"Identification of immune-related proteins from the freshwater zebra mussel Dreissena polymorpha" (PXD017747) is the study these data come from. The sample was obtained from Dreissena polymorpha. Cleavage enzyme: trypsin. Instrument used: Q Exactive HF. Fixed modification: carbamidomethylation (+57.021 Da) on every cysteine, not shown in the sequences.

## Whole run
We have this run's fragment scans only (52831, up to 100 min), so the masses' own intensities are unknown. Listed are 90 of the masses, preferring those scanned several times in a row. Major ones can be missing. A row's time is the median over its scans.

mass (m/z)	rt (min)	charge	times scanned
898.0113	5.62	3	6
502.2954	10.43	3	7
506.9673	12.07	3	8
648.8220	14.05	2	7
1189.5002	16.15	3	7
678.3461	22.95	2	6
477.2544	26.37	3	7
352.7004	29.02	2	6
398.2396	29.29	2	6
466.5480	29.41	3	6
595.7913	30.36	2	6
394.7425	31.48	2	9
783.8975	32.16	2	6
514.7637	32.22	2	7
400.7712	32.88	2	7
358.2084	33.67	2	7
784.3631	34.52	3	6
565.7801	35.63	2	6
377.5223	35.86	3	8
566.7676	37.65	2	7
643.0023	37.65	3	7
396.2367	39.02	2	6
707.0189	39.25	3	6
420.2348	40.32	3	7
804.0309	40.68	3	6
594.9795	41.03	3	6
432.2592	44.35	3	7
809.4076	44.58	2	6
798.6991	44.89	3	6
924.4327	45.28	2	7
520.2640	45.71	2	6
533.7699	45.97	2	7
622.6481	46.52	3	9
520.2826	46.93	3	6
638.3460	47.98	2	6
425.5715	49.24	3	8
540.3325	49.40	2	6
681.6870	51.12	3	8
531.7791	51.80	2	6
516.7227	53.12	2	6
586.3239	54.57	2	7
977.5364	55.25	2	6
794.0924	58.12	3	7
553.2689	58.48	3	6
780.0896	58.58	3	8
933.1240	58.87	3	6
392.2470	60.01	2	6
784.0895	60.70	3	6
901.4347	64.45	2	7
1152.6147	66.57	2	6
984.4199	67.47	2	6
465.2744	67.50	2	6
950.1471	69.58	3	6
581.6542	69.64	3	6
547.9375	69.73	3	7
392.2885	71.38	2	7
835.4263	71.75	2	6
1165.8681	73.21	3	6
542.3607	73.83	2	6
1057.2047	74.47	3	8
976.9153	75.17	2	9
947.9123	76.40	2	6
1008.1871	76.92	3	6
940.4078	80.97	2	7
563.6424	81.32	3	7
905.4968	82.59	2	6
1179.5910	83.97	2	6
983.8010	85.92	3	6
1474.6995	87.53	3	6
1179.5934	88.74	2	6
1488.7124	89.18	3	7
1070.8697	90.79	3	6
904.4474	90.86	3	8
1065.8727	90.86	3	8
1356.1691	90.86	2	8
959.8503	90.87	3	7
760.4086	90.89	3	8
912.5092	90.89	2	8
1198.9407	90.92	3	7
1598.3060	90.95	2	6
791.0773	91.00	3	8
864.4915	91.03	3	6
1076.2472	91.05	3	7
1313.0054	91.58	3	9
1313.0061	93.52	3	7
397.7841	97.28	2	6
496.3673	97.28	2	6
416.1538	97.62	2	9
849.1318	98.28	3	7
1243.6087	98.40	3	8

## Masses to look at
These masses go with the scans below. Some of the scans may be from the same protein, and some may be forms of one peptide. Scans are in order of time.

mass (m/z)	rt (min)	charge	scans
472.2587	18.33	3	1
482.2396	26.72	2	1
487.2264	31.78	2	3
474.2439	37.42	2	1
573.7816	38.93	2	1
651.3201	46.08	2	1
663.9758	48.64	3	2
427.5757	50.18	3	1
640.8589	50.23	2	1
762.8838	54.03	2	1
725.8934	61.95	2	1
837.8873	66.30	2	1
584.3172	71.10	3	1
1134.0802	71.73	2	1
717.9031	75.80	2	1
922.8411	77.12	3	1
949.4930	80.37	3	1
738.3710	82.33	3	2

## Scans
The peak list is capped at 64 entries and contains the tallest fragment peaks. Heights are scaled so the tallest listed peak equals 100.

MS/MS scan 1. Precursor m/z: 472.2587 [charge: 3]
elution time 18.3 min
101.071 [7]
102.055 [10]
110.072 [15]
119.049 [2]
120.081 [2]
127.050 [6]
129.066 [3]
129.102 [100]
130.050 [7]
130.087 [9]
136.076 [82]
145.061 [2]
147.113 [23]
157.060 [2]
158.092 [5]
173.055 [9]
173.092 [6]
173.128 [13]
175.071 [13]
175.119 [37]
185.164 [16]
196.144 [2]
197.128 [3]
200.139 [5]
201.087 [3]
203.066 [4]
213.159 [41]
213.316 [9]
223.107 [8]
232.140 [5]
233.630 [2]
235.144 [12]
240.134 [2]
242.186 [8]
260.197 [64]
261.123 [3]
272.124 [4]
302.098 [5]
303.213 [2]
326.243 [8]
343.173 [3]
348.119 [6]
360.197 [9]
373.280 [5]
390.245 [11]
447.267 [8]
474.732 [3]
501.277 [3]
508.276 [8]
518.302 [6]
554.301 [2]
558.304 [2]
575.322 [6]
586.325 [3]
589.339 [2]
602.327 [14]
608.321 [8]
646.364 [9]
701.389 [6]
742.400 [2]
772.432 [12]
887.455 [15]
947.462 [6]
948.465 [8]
Ranked matches: {"AKAEKDGLEIQGR": "near certain"}
Protein: RRM domain-containing protein (DPMN_035063, A0A9D4M8J5)
Assigned peaks:
Q immonium 101.07
E immonium 102.06
y1-NH3 158.09
y1 175.12
b2 200.14
y2 232.14
y3-NH3 343.17
y3 360.20
y9^2 508.28
y5 602.33
y11^2 608.32
y7 772.43
y8 887.46

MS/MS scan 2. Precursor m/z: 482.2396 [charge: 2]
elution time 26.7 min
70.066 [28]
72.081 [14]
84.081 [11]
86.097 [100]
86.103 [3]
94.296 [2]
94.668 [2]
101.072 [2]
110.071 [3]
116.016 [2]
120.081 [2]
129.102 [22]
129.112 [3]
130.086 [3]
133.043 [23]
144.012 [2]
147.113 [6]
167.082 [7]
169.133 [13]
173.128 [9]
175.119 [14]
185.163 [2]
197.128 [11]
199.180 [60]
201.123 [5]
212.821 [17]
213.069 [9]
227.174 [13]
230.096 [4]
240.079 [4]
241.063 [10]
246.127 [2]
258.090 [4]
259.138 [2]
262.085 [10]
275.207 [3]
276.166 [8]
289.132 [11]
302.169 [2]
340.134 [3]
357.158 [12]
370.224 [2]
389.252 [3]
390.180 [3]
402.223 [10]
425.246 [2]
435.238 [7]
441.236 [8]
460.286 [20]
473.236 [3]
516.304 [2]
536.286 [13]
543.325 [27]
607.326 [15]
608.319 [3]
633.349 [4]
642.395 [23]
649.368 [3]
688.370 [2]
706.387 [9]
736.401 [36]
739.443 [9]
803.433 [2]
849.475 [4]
Ranked matches: {"CPVM[Oxidation]AITR": "near certain"}
Protein: Pyruvate kinase (DPMN_181123, A0A9D4I507)
Assigned peaks:
P immonium 70.07
V immonium 72.08
L/I immonium 86.10
R immonium 129.11
a1 133.04
internal-PV-CO 169.13
y1 175.12
internal-PV 197.13
a2 230.10
b2-H2O 240.08
b2 258.09
y2-NH3 259.14
y2 276.17
b3 357.16
y7-CH4SO^2 370.22
y3 389.25
y7^2 402.22
y4 460.29
parent-H2O^2 473.24
y5-CH4SO 543.33
y5 607.33
y6-CH4SO 642.40
y6-H2O 688.37
y6 706.39
y7-CH4SO 739.44
y7 803.43

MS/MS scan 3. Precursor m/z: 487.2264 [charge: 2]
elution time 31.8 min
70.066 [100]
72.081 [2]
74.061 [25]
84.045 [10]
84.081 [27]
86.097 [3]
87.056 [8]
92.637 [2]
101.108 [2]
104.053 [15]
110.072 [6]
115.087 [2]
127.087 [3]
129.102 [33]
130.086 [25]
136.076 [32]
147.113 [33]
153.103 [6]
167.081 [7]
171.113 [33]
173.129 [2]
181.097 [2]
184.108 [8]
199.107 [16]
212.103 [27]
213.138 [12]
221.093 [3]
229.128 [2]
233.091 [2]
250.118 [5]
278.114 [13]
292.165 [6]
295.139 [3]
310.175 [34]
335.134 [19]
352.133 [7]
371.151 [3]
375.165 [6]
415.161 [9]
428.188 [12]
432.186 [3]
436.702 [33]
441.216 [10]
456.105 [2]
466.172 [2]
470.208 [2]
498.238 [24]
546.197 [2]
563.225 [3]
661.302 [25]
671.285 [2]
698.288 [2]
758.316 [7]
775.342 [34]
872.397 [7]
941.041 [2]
Ranked matches: {"TPNYGMYK": "near certain"}
Protein: Cellulase (DPMN_050930, A0A9D4CH08)
Assigned peaks:
P immonium 70.07
a1 74.06
K-NH3 immonium 84.08
N immonium 87.06
K immonium 101.11
M immonium 104.05
y1-H2O 129.10
y1-NH3 130.09
Y immonium 136.08
y1 147.11
a2 171.11
b2-H2O 181.10
internal-PN-CO 184.11
b2 199.11
internal-PN 212.10
internal-YG 221.09
internal-NY-CO 250.12
internal-NY 278.11
y2-H2O 292.17
b3-H2O 295.14
y2 310.18
internal-NYG 335.13
internal-YGM 352.13
internal-PNY 375.17
y7-NH3^2 428.19
internal-PNYG 432.19
y7^2 436.70
y3 441.22
internal-NYGM 466.17
y4 498.24
internal-PNYGM 563.23
y5 661.30
y6-NH3 758.32
y6 775.34
y7 872.40

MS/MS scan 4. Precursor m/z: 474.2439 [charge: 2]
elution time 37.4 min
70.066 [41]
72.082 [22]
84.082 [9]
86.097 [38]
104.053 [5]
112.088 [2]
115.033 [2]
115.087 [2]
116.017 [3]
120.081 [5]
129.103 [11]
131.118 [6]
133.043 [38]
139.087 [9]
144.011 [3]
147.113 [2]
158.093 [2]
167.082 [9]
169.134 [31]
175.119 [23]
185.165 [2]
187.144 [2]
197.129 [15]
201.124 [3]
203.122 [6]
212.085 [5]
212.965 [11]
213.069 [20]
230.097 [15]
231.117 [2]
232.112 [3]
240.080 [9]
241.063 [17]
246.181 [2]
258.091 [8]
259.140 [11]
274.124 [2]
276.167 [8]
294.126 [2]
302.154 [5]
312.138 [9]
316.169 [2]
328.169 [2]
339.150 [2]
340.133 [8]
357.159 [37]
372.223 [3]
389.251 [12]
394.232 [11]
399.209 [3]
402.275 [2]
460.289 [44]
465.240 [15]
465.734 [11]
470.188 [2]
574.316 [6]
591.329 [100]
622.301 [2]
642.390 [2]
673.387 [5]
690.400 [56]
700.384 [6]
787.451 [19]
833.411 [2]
Against scan 2, this peptide measures about 15.99 Da lighter. The peaks in common include scan 2's b2, b3, y1, y2, y3 and y4. Shifted by that mass, divided by the ion's charge: scan 2's y5 to 591.33, y6 to 690.40, y7 to 787.45, y7^2 to 394.23.
Ranked matches: {"CPVMAITR": "near certain"}
Protein: Pyruvate kinase (DPMN_181123, A0A9D4I507)
Assigned peaks:
P immonium 70.07
V immonium 72.08
L/I immonium 86.10
M immonium 104.05
R-NH3 immonium 112.09
a1 133.04
y1-NH3 158.09
internal-PV-CO 169.13
y1 175.12
internal-PV 197.13
internal-VM-CO 203.12
a2 230.10
internal-VM 231.12
b2-H2O 240.08
b2 258.09
y2-NH3 259.14
y2 276.17
internal-VMA 302.15
internal-MAI 316.17
internal-PVM 328.17
b3-H2O 339.15
b3 357.16
y3-NH3 372.22
y3 389.25
y7^2 394.23
internal-PVMA 399.21
y4 460.29
parent-H2O^2 465.24
parent-NH3^2 465.73
b4-H2O 470.19
y5 591.33
y6 690.40
y7 787.45

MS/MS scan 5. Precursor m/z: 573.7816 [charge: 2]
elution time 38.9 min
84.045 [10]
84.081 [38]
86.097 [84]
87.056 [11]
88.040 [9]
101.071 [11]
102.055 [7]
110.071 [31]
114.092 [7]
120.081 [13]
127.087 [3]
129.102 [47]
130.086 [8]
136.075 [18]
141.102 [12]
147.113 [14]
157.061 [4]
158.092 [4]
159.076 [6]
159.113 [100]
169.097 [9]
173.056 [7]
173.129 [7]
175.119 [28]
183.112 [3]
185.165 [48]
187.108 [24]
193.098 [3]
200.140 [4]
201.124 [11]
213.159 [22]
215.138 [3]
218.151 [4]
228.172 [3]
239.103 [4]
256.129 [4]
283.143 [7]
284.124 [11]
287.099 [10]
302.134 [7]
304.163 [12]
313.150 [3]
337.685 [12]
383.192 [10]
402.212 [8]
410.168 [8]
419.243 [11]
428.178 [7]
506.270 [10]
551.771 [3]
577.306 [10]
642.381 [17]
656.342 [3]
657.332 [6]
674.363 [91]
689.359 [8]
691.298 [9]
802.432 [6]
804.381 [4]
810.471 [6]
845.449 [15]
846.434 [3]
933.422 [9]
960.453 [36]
Ranked matches: {"SVDGNPASPFR": "near certain"}
Protein: long-chain-fatty-acid--CoA ligase (DPMN_141813, A0A9D4GAP9)
Assigned peaks:
N immonium 87.06
D immonium 88.04
F immonium 120.08
y1-NH3 158.09
a2 159.11
b2-H2O 169.10
y1 175.12
b2 187.11
internal-PAS 256.13
b3-H2O 284.12
internal-DGN 287.10
b3 302.13
y6^2 337.69
y3-NH3 402.21
y3 419.24
y4 506.27
y5 577.31
y6-NH3 657.33
y6 674.36
y9 960.45

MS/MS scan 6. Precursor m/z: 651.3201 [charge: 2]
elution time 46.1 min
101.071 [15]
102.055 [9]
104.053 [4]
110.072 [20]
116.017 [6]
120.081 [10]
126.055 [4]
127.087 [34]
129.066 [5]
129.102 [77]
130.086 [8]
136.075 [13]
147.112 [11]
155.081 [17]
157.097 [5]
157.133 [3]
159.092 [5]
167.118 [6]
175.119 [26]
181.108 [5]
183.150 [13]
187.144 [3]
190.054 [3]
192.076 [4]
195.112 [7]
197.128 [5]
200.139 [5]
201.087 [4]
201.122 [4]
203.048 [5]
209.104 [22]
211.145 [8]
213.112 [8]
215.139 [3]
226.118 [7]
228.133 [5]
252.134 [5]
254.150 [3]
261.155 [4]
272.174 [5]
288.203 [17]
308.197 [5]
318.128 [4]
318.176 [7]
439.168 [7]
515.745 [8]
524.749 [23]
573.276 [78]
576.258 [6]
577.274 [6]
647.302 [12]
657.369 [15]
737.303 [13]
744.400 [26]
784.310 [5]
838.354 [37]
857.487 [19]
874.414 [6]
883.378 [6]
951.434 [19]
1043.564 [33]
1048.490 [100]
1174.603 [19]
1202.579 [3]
Ranked matches: {"VGPPLTCCEIR": "near certain"}
Protein: long-chain-fatty-acid--CoA ligase (DPMN_141813, A0A9D4GAP9)
Assigned peaks:
E immonium 102.06
internal-GP-CO 127.09
a2 129.10
internal-GP 155.08
b2 157.10
internal-PP-CO 167.12
y1 175.12
internal-PL-CO 183.15
internal-LT-CO 187.14
internal-PP 195.11
internal-LT-H2O 197.13
internal-PL 211.15
internal-LT 215.14
internal-GPP 252.13
b3 254.15
y2 288.20
internal-PPL 308.20
y8-H2O^2 515.75
y8^2 524.75
y9^2 573.28
y4 577.27
y5 737.30
y6 838.35
y7 951.43
y8 1048.49

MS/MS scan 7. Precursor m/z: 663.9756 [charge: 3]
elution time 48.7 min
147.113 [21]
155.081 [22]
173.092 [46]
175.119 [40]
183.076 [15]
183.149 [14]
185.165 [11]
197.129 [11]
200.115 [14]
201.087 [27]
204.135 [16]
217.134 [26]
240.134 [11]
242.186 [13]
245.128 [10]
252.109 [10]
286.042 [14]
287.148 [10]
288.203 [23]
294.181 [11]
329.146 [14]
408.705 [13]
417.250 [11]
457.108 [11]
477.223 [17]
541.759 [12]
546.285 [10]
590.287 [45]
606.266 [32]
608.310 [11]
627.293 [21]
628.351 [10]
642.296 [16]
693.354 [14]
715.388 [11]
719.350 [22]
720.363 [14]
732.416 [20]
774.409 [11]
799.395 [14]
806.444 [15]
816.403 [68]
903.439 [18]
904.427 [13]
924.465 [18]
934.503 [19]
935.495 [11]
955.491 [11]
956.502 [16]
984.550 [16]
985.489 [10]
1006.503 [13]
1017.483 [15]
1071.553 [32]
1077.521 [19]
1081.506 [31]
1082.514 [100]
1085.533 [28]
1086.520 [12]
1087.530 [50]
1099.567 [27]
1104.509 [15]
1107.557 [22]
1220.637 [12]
Ranked matches: {"EAESAM[Oxidation]FHHQLFEELR": "near certain"}
Protein: Pyruvate kinase (DPMN_181123, A0A9D4I507)
Assigned peaks:
a2 173.09
y1 175.12
b2-H2O 183.08
b2 201.09
y2 288.20
y3 417.25
y4 546.29
y5 693.35
y6 806.44
y7 934.50
y8 1071.55

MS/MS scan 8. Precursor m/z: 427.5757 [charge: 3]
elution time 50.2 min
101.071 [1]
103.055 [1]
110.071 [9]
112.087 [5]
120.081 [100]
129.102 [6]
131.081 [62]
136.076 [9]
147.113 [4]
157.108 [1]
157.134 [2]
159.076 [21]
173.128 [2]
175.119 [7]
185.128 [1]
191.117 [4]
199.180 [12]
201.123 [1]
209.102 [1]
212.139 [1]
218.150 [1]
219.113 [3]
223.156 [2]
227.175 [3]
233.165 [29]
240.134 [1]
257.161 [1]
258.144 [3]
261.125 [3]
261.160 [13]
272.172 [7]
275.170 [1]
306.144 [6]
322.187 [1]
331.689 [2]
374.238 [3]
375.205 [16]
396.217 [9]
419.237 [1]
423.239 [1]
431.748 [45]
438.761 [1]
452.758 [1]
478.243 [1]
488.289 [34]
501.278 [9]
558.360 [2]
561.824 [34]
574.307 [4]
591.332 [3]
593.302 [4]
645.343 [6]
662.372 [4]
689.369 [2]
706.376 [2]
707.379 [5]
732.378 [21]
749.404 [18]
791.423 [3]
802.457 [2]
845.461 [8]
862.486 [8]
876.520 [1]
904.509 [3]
Ranked matches: {"SAFLISAYRPR": "near certain"}
Protein: Pyruvate kinase (DPMN_181123, A0A9D4I507)
Assigned peaks:
R-NH3 immonium 112.09
F immonium 120.08
a2 131.08
Y immonium 136.08
y1-H2O 157.11
b2 159.08
internal-IS-CO 173.13
y1 175.12
internal-AF-CO 191.12
internal-LI-CO 199.18
internal-IS 201.12
internal-AF 219.11
internal-LI 227.18
internal-FL-CO 233.17
internal-FL 261.16
y2 272.17
b3 306.14
y5^2 331.69
y6^2 375.21
y7-NH3^2 423.24
y7^2 431.75
internal-SAYR 478.24
y8^2 488.29
y9^2 561.82
y4-NH3 574.31
y4 591.33
y5-NH3 645.34
y5 662.37
y6-NH3 732.38
y6 749.40
y7-NH3 845.46
y7 862.49

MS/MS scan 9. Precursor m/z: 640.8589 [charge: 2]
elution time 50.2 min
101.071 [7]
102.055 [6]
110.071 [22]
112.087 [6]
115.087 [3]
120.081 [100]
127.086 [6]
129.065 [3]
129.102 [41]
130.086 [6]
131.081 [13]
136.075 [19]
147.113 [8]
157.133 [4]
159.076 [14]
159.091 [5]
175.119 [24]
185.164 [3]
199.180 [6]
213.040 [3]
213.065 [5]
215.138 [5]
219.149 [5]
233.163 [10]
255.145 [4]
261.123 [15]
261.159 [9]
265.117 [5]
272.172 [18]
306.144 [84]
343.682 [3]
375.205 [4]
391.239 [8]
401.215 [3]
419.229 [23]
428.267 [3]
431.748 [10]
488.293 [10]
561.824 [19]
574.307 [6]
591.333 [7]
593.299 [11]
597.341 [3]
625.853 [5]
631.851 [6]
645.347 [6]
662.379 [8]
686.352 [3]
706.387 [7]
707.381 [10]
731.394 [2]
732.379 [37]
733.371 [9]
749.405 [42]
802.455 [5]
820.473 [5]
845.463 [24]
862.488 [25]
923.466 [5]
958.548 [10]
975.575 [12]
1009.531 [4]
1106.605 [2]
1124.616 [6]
The same neutral mass as scan 8, at another charge and at about the same time. Shared peaks include that scan's y4, y5, y6, y6^2, y7, y7^2, y8^2 and y9^2.
Ranked matches: {"SAFLISAYRPR": "near certain"}
Protein: Pyruvate kinase (DPMN_181123, A0A9D4I507)
Assigned peaks:
R-NH3 immonium 112.09
F immonium 120.08
a2 131.08
Y immonium 136.08
b2 159.08
y1 175.12
internal-FL-CO 233.16
y2-NH3 255.15
internal-FL 261.16
y2 272.17
b3 306.14
y6^2 375.21
b4-H2O 401.22
b4 419.23
y3 428.27
y7^2 431.75
y8^2 488.29
y9^2 561.82
y4-NH3 574.31
y4 591.33
y10^2 597.34
parent-H2O^2 631.85
y5-NH3 645.35
y5 662.38
y6-H2O 731.39
y6-NH3 732.38
y6 749.41
y7-NH3 845.46
y7 862.49
y8-NH3 958.55
y8 975.58
b10 1106.61

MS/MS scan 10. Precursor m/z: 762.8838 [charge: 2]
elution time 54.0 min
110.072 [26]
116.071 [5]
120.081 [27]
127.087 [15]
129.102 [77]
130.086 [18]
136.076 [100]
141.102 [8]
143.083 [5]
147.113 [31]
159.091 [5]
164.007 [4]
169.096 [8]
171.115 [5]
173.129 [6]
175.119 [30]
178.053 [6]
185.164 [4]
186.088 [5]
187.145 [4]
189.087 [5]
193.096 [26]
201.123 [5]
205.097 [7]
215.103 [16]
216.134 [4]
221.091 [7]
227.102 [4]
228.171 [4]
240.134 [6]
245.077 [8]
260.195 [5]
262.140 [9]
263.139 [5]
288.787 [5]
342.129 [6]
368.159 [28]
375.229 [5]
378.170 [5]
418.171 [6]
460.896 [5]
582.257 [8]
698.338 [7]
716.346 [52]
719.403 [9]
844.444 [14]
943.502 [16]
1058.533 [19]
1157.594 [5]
Ranked matches: {"FGYVDVKPEDLDK": "near certain"}
Protein: RRM domain-containing protein (DPMN_035063, A0A9D4M8J5)
Assigned peaks:
F immonium 120.08
y1-H2O 129.10
y1-NH3 130.09
Y immonium 136.08
y1 147.11
internal-GY-CO 193.10
b2 205.10
internal-VD 215.10
internal-GY 221.09
internal-PE 227.10
internal-VK 228.17
internal-ED 245.08
y2 262.14
internal-YV 263.14
internal-PED 342.13
b3 368.16
y3 375.23
b5 582.26
y6-H2O 698.34
y6 716.35
y7 844.44
y8 943.50
y9 1058.53
y10 1157.59

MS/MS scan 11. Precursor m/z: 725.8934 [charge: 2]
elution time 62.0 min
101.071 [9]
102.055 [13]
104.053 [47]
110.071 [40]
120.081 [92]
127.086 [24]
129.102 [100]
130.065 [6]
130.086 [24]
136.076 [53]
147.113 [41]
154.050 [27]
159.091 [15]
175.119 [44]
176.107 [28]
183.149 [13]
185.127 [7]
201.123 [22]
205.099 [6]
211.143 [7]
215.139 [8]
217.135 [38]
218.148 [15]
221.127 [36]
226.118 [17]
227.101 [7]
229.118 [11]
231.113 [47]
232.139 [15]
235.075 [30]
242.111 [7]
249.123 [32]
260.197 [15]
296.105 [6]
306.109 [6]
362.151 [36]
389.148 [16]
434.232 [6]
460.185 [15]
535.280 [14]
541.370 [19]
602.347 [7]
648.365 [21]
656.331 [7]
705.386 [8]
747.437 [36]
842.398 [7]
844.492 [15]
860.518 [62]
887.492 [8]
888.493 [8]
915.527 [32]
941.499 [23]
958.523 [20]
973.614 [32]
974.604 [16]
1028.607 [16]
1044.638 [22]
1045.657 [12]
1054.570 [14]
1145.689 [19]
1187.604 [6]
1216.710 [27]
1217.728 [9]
Ranked matches: {"SM[Oxidation]ATAIIVITTTGR": "very likely"}
Protein: Pyruvate kinase (DPMN_181123, A0A9D4I507)
Assigned peaks:
M immonium 104.05
y1 175.12
y2 232.14
b2 235.08
b3-CH4SO 242.11
b3 306.11
b4-H2O 389.15
y4 434.23
b5-H2O 460.19
y5 535.28
y6 648.37
y7 747.44
y8 860.52
y9 973.61
y10 1044.64
y11 1145.69
y12 1216.71

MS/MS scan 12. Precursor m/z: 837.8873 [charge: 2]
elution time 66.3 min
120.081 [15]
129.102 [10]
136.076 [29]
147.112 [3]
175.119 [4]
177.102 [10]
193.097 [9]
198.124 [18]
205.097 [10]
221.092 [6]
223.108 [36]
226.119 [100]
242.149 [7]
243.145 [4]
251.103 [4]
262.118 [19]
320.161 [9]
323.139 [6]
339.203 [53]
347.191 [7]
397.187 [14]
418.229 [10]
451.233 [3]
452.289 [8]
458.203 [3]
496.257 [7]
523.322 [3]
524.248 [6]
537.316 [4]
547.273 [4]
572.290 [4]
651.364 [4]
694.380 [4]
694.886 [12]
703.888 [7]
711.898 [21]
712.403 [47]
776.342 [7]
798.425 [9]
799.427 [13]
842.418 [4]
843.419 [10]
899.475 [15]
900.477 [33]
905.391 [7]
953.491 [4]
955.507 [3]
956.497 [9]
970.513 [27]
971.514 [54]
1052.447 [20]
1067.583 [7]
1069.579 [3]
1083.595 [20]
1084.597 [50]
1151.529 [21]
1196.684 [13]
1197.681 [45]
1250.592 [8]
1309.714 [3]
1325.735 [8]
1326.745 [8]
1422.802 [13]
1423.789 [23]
Ranked matches: {"GFGYVVFENDEAAEK": "near certain"}
Protein: RRM domain-containing protein (DPMN_035063, A0A9D4M8J5)
Assigned peaks:
F immonium 120.08
y1-H2O 129.10
Y immonium 136.08
y1 147.11
a2 177.10
b2 205.10
b3 262.12
y3 347.19
y4 418.23
a5 496.26
b5 524.25
y5 547.27
y7 776.34
y8 905.39
y9 1052.45
y10 1151.53
y11 1250.59
Looks chimeric with: SYPQLLATFNAYRK (2+), giving b2 251.10, y4 537.32, y6 798.43, y7 899.48, y8 970.51, y9 1083.60, y10 1196.68

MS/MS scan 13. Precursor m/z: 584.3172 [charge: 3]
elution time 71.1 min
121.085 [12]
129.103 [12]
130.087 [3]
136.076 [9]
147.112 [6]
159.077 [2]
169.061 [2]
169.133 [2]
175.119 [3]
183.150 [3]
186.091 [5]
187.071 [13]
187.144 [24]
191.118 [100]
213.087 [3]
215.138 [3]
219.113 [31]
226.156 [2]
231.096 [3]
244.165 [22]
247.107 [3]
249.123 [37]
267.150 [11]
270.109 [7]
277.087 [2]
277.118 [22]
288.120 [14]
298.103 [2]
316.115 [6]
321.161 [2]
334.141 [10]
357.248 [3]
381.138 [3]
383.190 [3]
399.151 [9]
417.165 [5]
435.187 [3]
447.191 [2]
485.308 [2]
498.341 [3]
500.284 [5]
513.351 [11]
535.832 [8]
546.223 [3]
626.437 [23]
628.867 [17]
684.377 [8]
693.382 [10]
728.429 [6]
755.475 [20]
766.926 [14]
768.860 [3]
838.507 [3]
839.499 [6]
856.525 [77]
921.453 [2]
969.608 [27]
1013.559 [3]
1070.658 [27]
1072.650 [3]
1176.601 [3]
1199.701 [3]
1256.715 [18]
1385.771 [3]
Ranked matches: {"AFFEGETITEIRLPK": "near certain"}
Protein: RRM domain-containing protein (DPMN_035063, A0A9D4M8J5)
Assigned peaks:
y1-H2O 129.10
y1-NH3 130.09
y1 147.11
internal-EG-CO 159.08
internal-EG-H2O 169.06
internal-EG 187.07
internal-TI-CO 187.14
a2 191.12
internal-ET-H2O 213.09
internal-TI 215.14
b2 219.11
y2-H2O 226.16
internal-ET 231.10
y2 244.17
internal-FE-CO 249.12
internal-GET-H2O 270.11
internal-FE 277.12
internal-GET 288.12
internal-EGE-H2O 298.10
internal-EGE 316.12
internal-FEG 334.14
y3 357.25
y8^2 485.31
internal-TEIR 500.28
y4 513.35
y9^2 535.83
y5 626.44
y11^2 628.87
y12-H2O^2 684.38
y12^2 693.38
y6 755.48
y13^2 766.93
y7-H2O 838.51
y7-NH3 839.50
y7 856.53
y8 969.61
y9 1070.66
y10 1199.70
y11 1256.72
y12 1385.77

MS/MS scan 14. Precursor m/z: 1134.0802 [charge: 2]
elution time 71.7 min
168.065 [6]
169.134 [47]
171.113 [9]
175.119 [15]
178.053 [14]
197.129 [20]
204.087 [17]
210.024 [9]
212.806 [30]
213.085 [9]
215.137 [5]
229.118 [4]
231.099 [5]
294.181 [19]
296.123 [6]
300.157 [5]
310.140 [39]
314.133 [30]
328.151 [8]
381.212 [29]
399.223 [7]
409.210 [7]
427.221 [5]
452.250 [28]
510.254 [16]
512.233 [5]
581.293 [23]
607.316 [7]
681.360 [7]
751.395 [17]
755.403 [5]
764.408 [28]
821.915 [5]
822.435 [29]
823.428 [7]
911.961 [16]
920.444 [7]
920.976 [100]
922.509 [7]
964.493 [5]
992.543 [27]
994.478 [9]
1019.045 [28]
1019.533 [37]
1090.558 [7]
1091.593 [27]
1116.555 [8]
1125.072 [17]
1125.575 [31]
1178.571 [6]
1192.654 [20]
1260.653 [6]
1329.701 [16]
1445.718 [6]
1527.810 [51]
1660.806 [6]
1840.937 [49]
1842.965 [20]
Ranked matches: {"ETPVPTDPTHTVAVAAVEASFK": "near certain"}
Protein: Pyruvate kinase (DPMN_181123, A0A9D4I507)
Assigned peaks:
internal-PV-CO 169.13
internal-VA 171.11
internal-PV 197.13
b2-H2O 213.09
internal-VE 229.12
b2 231.10
y2 294.18
internal-PTD-H2O 296.12
a3 300.16
b3-H2O 310.14
internal-PTD 314.13
b3 328.15
y3 381.21
a4 399.22
b4-H2O 409.21
b4 427.22
y4 452.25
internal-PVPTD 510.25
internal-PTDPT 512.23
y5 581.29
b6-H2O 607.32
y7 751.40
y15-H2O^2 755.40
y15^2 764.41
y16^2 821.92
y8 822.44
y18-H2O^2 911.96
b9-H2O 920.44
y18^2 920.98
y10 992.54
y20^2 1019.05
y11 1091.59
parent-H2O^2 1125.07
parent-NH3^2 1125.58
y12 1192.65
y13 1329.70
b14 1445.72
y15 1527.81
y18 1840.94

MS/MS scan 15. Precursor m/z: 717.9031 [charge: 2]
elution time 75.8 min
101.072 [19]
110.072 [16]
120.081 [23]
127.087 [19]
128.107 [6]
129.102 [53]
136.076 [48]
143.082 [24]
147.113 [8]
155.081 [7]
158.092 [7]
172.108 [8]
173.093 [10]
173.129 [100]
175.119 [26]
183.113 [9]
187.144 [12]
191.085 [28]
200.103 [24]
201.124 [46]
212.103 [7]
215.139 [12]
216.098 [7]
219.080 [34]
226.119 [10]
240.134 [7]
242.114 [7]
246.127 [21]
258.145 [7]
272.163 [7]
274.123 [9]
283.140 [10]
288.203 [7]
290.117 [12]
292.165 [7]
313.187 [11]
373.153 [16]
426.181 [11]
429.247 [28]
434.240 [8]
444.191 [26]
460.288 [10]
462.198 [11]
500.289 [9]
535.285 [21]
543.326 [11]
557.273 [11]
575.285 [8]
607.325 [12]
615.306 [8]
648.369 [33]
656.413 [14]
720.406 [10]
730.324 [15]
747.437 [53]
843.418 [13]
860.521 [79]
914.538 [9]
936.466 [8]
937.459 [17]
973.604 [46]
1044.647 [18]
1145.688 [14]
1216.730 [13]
Compared with scan 11, the neutral mass is about 15.98 Da lighter. Shared peaks include that scan's y5, y6, y7, y8, y9, y10, y11 and y12.
Ranked matches: {"SMATAIIVITTTGR": "near certain"}
Protein: Pyruvate kinase (DPMN_181123, A0A9D4I507)
Assigned peaks:
y1-NH3 158.09
y1 175.12
a2 191.09
b2 219.08
b3 290.12
b4-H2O 373.15
y4 434.24
b5-H2O 444.19
b5 462.20
y5 535.29
b6-H2O 557.27
b6 575.29
y6 648.37
y7 747.44
y8 860.52
y9 973.60
y10 1044.65
y11 1145.69
y12 1216.73

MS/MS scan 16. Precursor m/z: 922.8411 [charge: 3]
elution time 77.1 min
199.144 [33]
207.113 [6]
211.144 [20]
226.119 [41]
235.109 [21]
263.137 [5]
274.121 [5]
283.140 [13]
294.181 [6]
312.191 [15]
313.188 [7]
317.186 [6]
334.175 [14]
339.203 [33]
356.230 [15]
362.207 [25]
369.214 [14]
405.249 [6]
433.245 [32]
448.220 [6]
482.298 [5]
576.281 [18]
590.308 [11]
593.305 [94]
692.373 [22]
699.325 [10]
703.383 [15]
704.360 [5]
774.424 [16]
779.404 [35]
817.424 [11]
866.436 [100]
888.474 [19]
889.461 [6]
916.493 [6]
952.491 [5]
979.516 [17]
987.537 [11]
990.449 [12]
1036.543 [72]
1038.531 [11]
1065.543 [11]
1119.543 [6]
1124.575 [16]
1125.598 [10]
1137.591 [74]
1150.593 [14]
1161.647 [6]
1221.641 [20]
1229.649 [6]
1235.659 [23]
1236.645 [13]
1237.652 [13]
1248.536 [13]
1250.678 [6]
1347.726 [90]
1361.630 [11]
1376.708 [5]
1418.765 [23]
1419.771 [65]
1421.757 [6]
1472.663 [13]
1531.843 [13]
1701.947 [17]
Ranked matches: {"VVYAVNPNAHGLLAPITGISSVPSFSR": "near certain"}
Protein: Pyruvate kinase (DPMN_181123, A0A9D4I507)
Assigned peaks:
b2 199.14
internal-YA-CO 207.11
internal-PI 211.14
internal-YA 235.11
internal-VY 263.14
internal-PNA 283.14
internal-PIT-H2O 294.18
internal-PIT 312.19
internal-VYA 334.18
b3 362.21
internal-PITG 369.21
a4 405.25
b4 433.25
internal-YAVN 448.22
internal-PITGI 482.30
y5-NH3 576.28
internal-PNAHGL 590.31
y5 593.31
y6 692.37
y7 779.40
y8 866.44
y9 979.52
y10 1036.54
b10 1065.54
y11 1137.59
b12 1235.66
y12 1250.68
y13 1347.73
y14 1418.77
b14 1419.77
y15 1531.84
y17 1701.95

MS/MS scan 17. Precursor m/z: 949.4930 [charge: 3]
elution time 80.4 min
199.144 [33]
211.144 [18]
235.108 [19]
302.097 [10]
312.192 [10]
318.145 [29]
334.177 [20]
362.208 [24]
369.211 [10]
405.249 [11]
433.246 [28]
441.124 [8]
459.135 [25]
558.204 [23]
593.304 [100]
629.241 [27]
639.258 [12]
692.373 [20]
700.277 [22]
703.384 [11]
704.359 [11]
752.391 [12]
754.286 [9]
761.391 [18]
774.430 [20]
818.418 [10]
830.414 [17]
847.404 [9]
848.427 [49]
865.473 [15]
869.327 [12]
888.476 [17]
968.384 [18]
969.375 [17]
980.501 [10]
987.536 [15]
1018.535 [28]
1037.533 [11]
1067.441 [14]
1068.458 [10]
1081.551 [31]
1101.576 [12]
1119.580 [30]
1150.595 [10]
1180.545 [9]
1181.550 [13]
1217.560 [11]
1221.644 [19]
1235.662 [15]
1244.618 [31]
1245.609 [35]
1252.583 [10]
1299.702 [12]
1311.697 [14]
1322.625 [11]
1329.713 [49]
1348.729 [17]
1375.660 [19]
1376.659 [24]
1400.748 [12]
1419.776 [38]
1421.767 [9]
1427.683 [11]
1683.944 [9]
Against scan 16, the neutral mass is about 79.96 Da heavier. Shared peaks include that scan's b2, b3, b4, b12, b14, y5 and y6. Moved by the same mass: scan 16's y11 to 1217.56, y13 to 1427.68.
Ranked matches: {"VVYAVNPNAHGLLAPITGISS[Phospho]VPSFSR": "very likely", "VVYAVNPNAHGLLAPITGIS[Phospho]SVPSFSR": "long shot"}
Same sequence; the site is what is uncertain.
Protein: Pyruvate kinase (DPMN_181123, A0A9D4I507)
Assigned peaks for the first candidate:
b2 199.14
internal-PIT 312.19
internal-VYA 334.18
b3 362.21
internal-PITG 369.21
a4 405.25
b4 433.25
y5 593.30
y6 692.37
y7-H3PO4 761.39
y8-H3PO4 848.43
y10-H3PO4 1018.54
y11-H3PO4 1119.58
y11 1217.56
b12 1235.66
y13-H3PO4 1329.71
b13 1348.73
y14-H3PO4 1400.75
b14 1419.78
y13 1427.68
y17-H3PO4 1683.94

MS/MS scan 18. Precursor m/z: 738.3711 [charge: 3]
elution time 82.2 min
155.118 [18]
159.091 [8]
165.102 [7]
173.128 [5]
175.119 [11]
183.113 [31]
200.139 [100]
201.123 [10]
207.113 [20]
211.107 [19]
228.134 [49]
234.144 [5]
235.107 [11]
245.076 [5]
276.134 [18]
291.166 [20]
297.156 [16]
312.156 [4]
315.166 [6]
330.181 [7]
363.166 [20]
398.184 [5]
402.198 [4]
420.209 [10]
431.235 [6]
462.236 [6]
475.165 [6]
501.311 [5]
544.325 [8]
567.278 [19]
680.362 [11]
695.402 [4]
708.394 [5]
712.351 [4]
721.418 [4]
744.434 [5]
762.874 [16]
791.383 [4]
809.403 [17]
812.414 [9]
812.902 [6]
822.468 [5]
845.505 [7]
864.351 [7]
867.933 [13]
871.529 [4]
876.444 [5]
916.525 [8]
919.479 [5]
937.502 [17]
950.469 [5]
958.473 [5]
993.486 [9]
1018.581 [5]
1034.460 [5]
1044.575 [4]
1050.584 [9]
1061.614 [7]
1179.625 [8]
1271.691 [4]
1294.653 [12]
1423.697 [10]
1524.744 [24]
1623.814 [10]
Ranked matches: {"NLSFQVTEDELKEIFEGSK": "near certain"}
Protein: RRM domain-containing protein (DPMN_035063, A0A9D4M8J5)
Assigned peaks:
internal-LS-CO 173.13
internal-LS-H2O 183.11
a2 200.14
internal-LS 201.12
internal-SF-CO 207.11
b2-NH3 211.11
b2 228.13
y2 234.14
internal-SF 235.11
internal-ED 245.08
internal-FQ 276.13
y3 291.17
b3-H2O 297.16
b3 315.17
internal-SFQ 363.17
y4-H2O 402.20
y4 420.21
b4 462.24
internal-TEDE 475.17
y5 567.28
y6 680.36
y12^2 712.35
y13^2 762.87
y7 809.40
y14^2 812.41
y15-NH3^2 867.93
y15^2 876.44
y8 937.50
y17^2 993.49
y9 1050.58
y10 1179.63
y11 1294.65
y12 1423.70
y13 1524.74
y14 1623.81

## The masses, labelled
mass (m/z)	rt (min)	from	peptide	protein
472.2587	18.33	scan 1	AKAEKDGLEIQGR	RRM domain-containing protein (A0A9D4M8J5)
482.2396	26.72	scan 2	CPVM[Oxidation]AITR	Pyruvate kinase (A0A9D4I507)
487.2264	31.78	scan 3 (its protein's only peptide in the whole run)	TPNYGMYK	Cellulase (A0A9D4CH08) (rests on one peptide)
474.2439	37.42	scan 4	CPVMAITR	Pyruvate kinase (A0A9D4I507)
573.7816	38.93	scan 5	SVDGNPASPFR	long-chain-fatty-acid--CoA ligase (A0A9D4GAP9)
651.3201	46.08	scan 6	VGPPLTCCEIR	long-chain-fatty-acid--CoA ligase (A0A9D4GAP9)
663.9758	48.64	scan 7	EAESAM[Oxidation]FHHQLFEELR	Pyruvate kinase (A0A9D4I507)
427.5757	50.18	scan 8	SAFLISAYRPR	Pyruvate kinase (A0A9D4I507)
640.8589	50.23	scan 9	SAFLISAYRPR	Pyruvate kinase (A0A9D4I507)
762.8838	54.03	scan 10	FGYVDVKPEDLDK	RRM domain-containing protein (A0A9D4M8J5)
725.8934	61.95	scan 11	SM[Oxidation]ATAIIVITTTGR	Pyruvate kinase (A0A9D4I507)
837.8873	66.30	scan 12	GFGYVVFENDEAAEK	RRM domain-containing protein (A0A9D4M8J5)
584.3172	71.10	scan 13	AFFEGETITEIRLPK	RRM domain-containing protein (A0A9D4M8J5)
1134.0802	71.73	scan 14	ETPVPTDPTHTVAVAAVEASFK	Pyruvate kinase (A0A9D4I507)
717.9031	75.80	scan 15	SMATAIIVITTTGR	Pyruvate kinase (A0A9D4I507)
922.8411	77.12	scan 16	VVYAVNPNAHGLLAPITGISSVPSFSR	Pyruvate kinase (A0A9D4I507)
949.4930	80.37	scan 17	VVYAVNPNAHGLLAPITGISS[Phospho]VPSFSR (site uncertain)	Pyruvate kinase (A0A9D4I507)
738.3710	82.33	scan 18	NLSFQVTEDELKEIFEGSK	RRM domain-containing protein (A0A9D4M8J5)

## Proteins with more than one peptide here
- Scans 1, 10, 12, 13 and 18: 5 peptides of RRM domain-containing protein (DPMN_035063, A0A9D4M8J5). These scans cover residues 40-52, 108-122, 130-144, 189-207 and 236-248 of its 352 residues.
- Scans 2, 4, 7, 8, 9, 11, 14, 15, 16 and 17: 6 peptides of Pyruvate kinase (DPMN_181123, A0A9D4I507). These scans cover residues 436-451, 453-507 and 579-605 of its 630 residues.
- Scans 5 and 6: 2 peptides of long-chain-fatty-acid--CoA ligase (DPMN_141813, A0A9D4GAP9). These scans cover residues 48-58 and 488-498 of its 711 residues.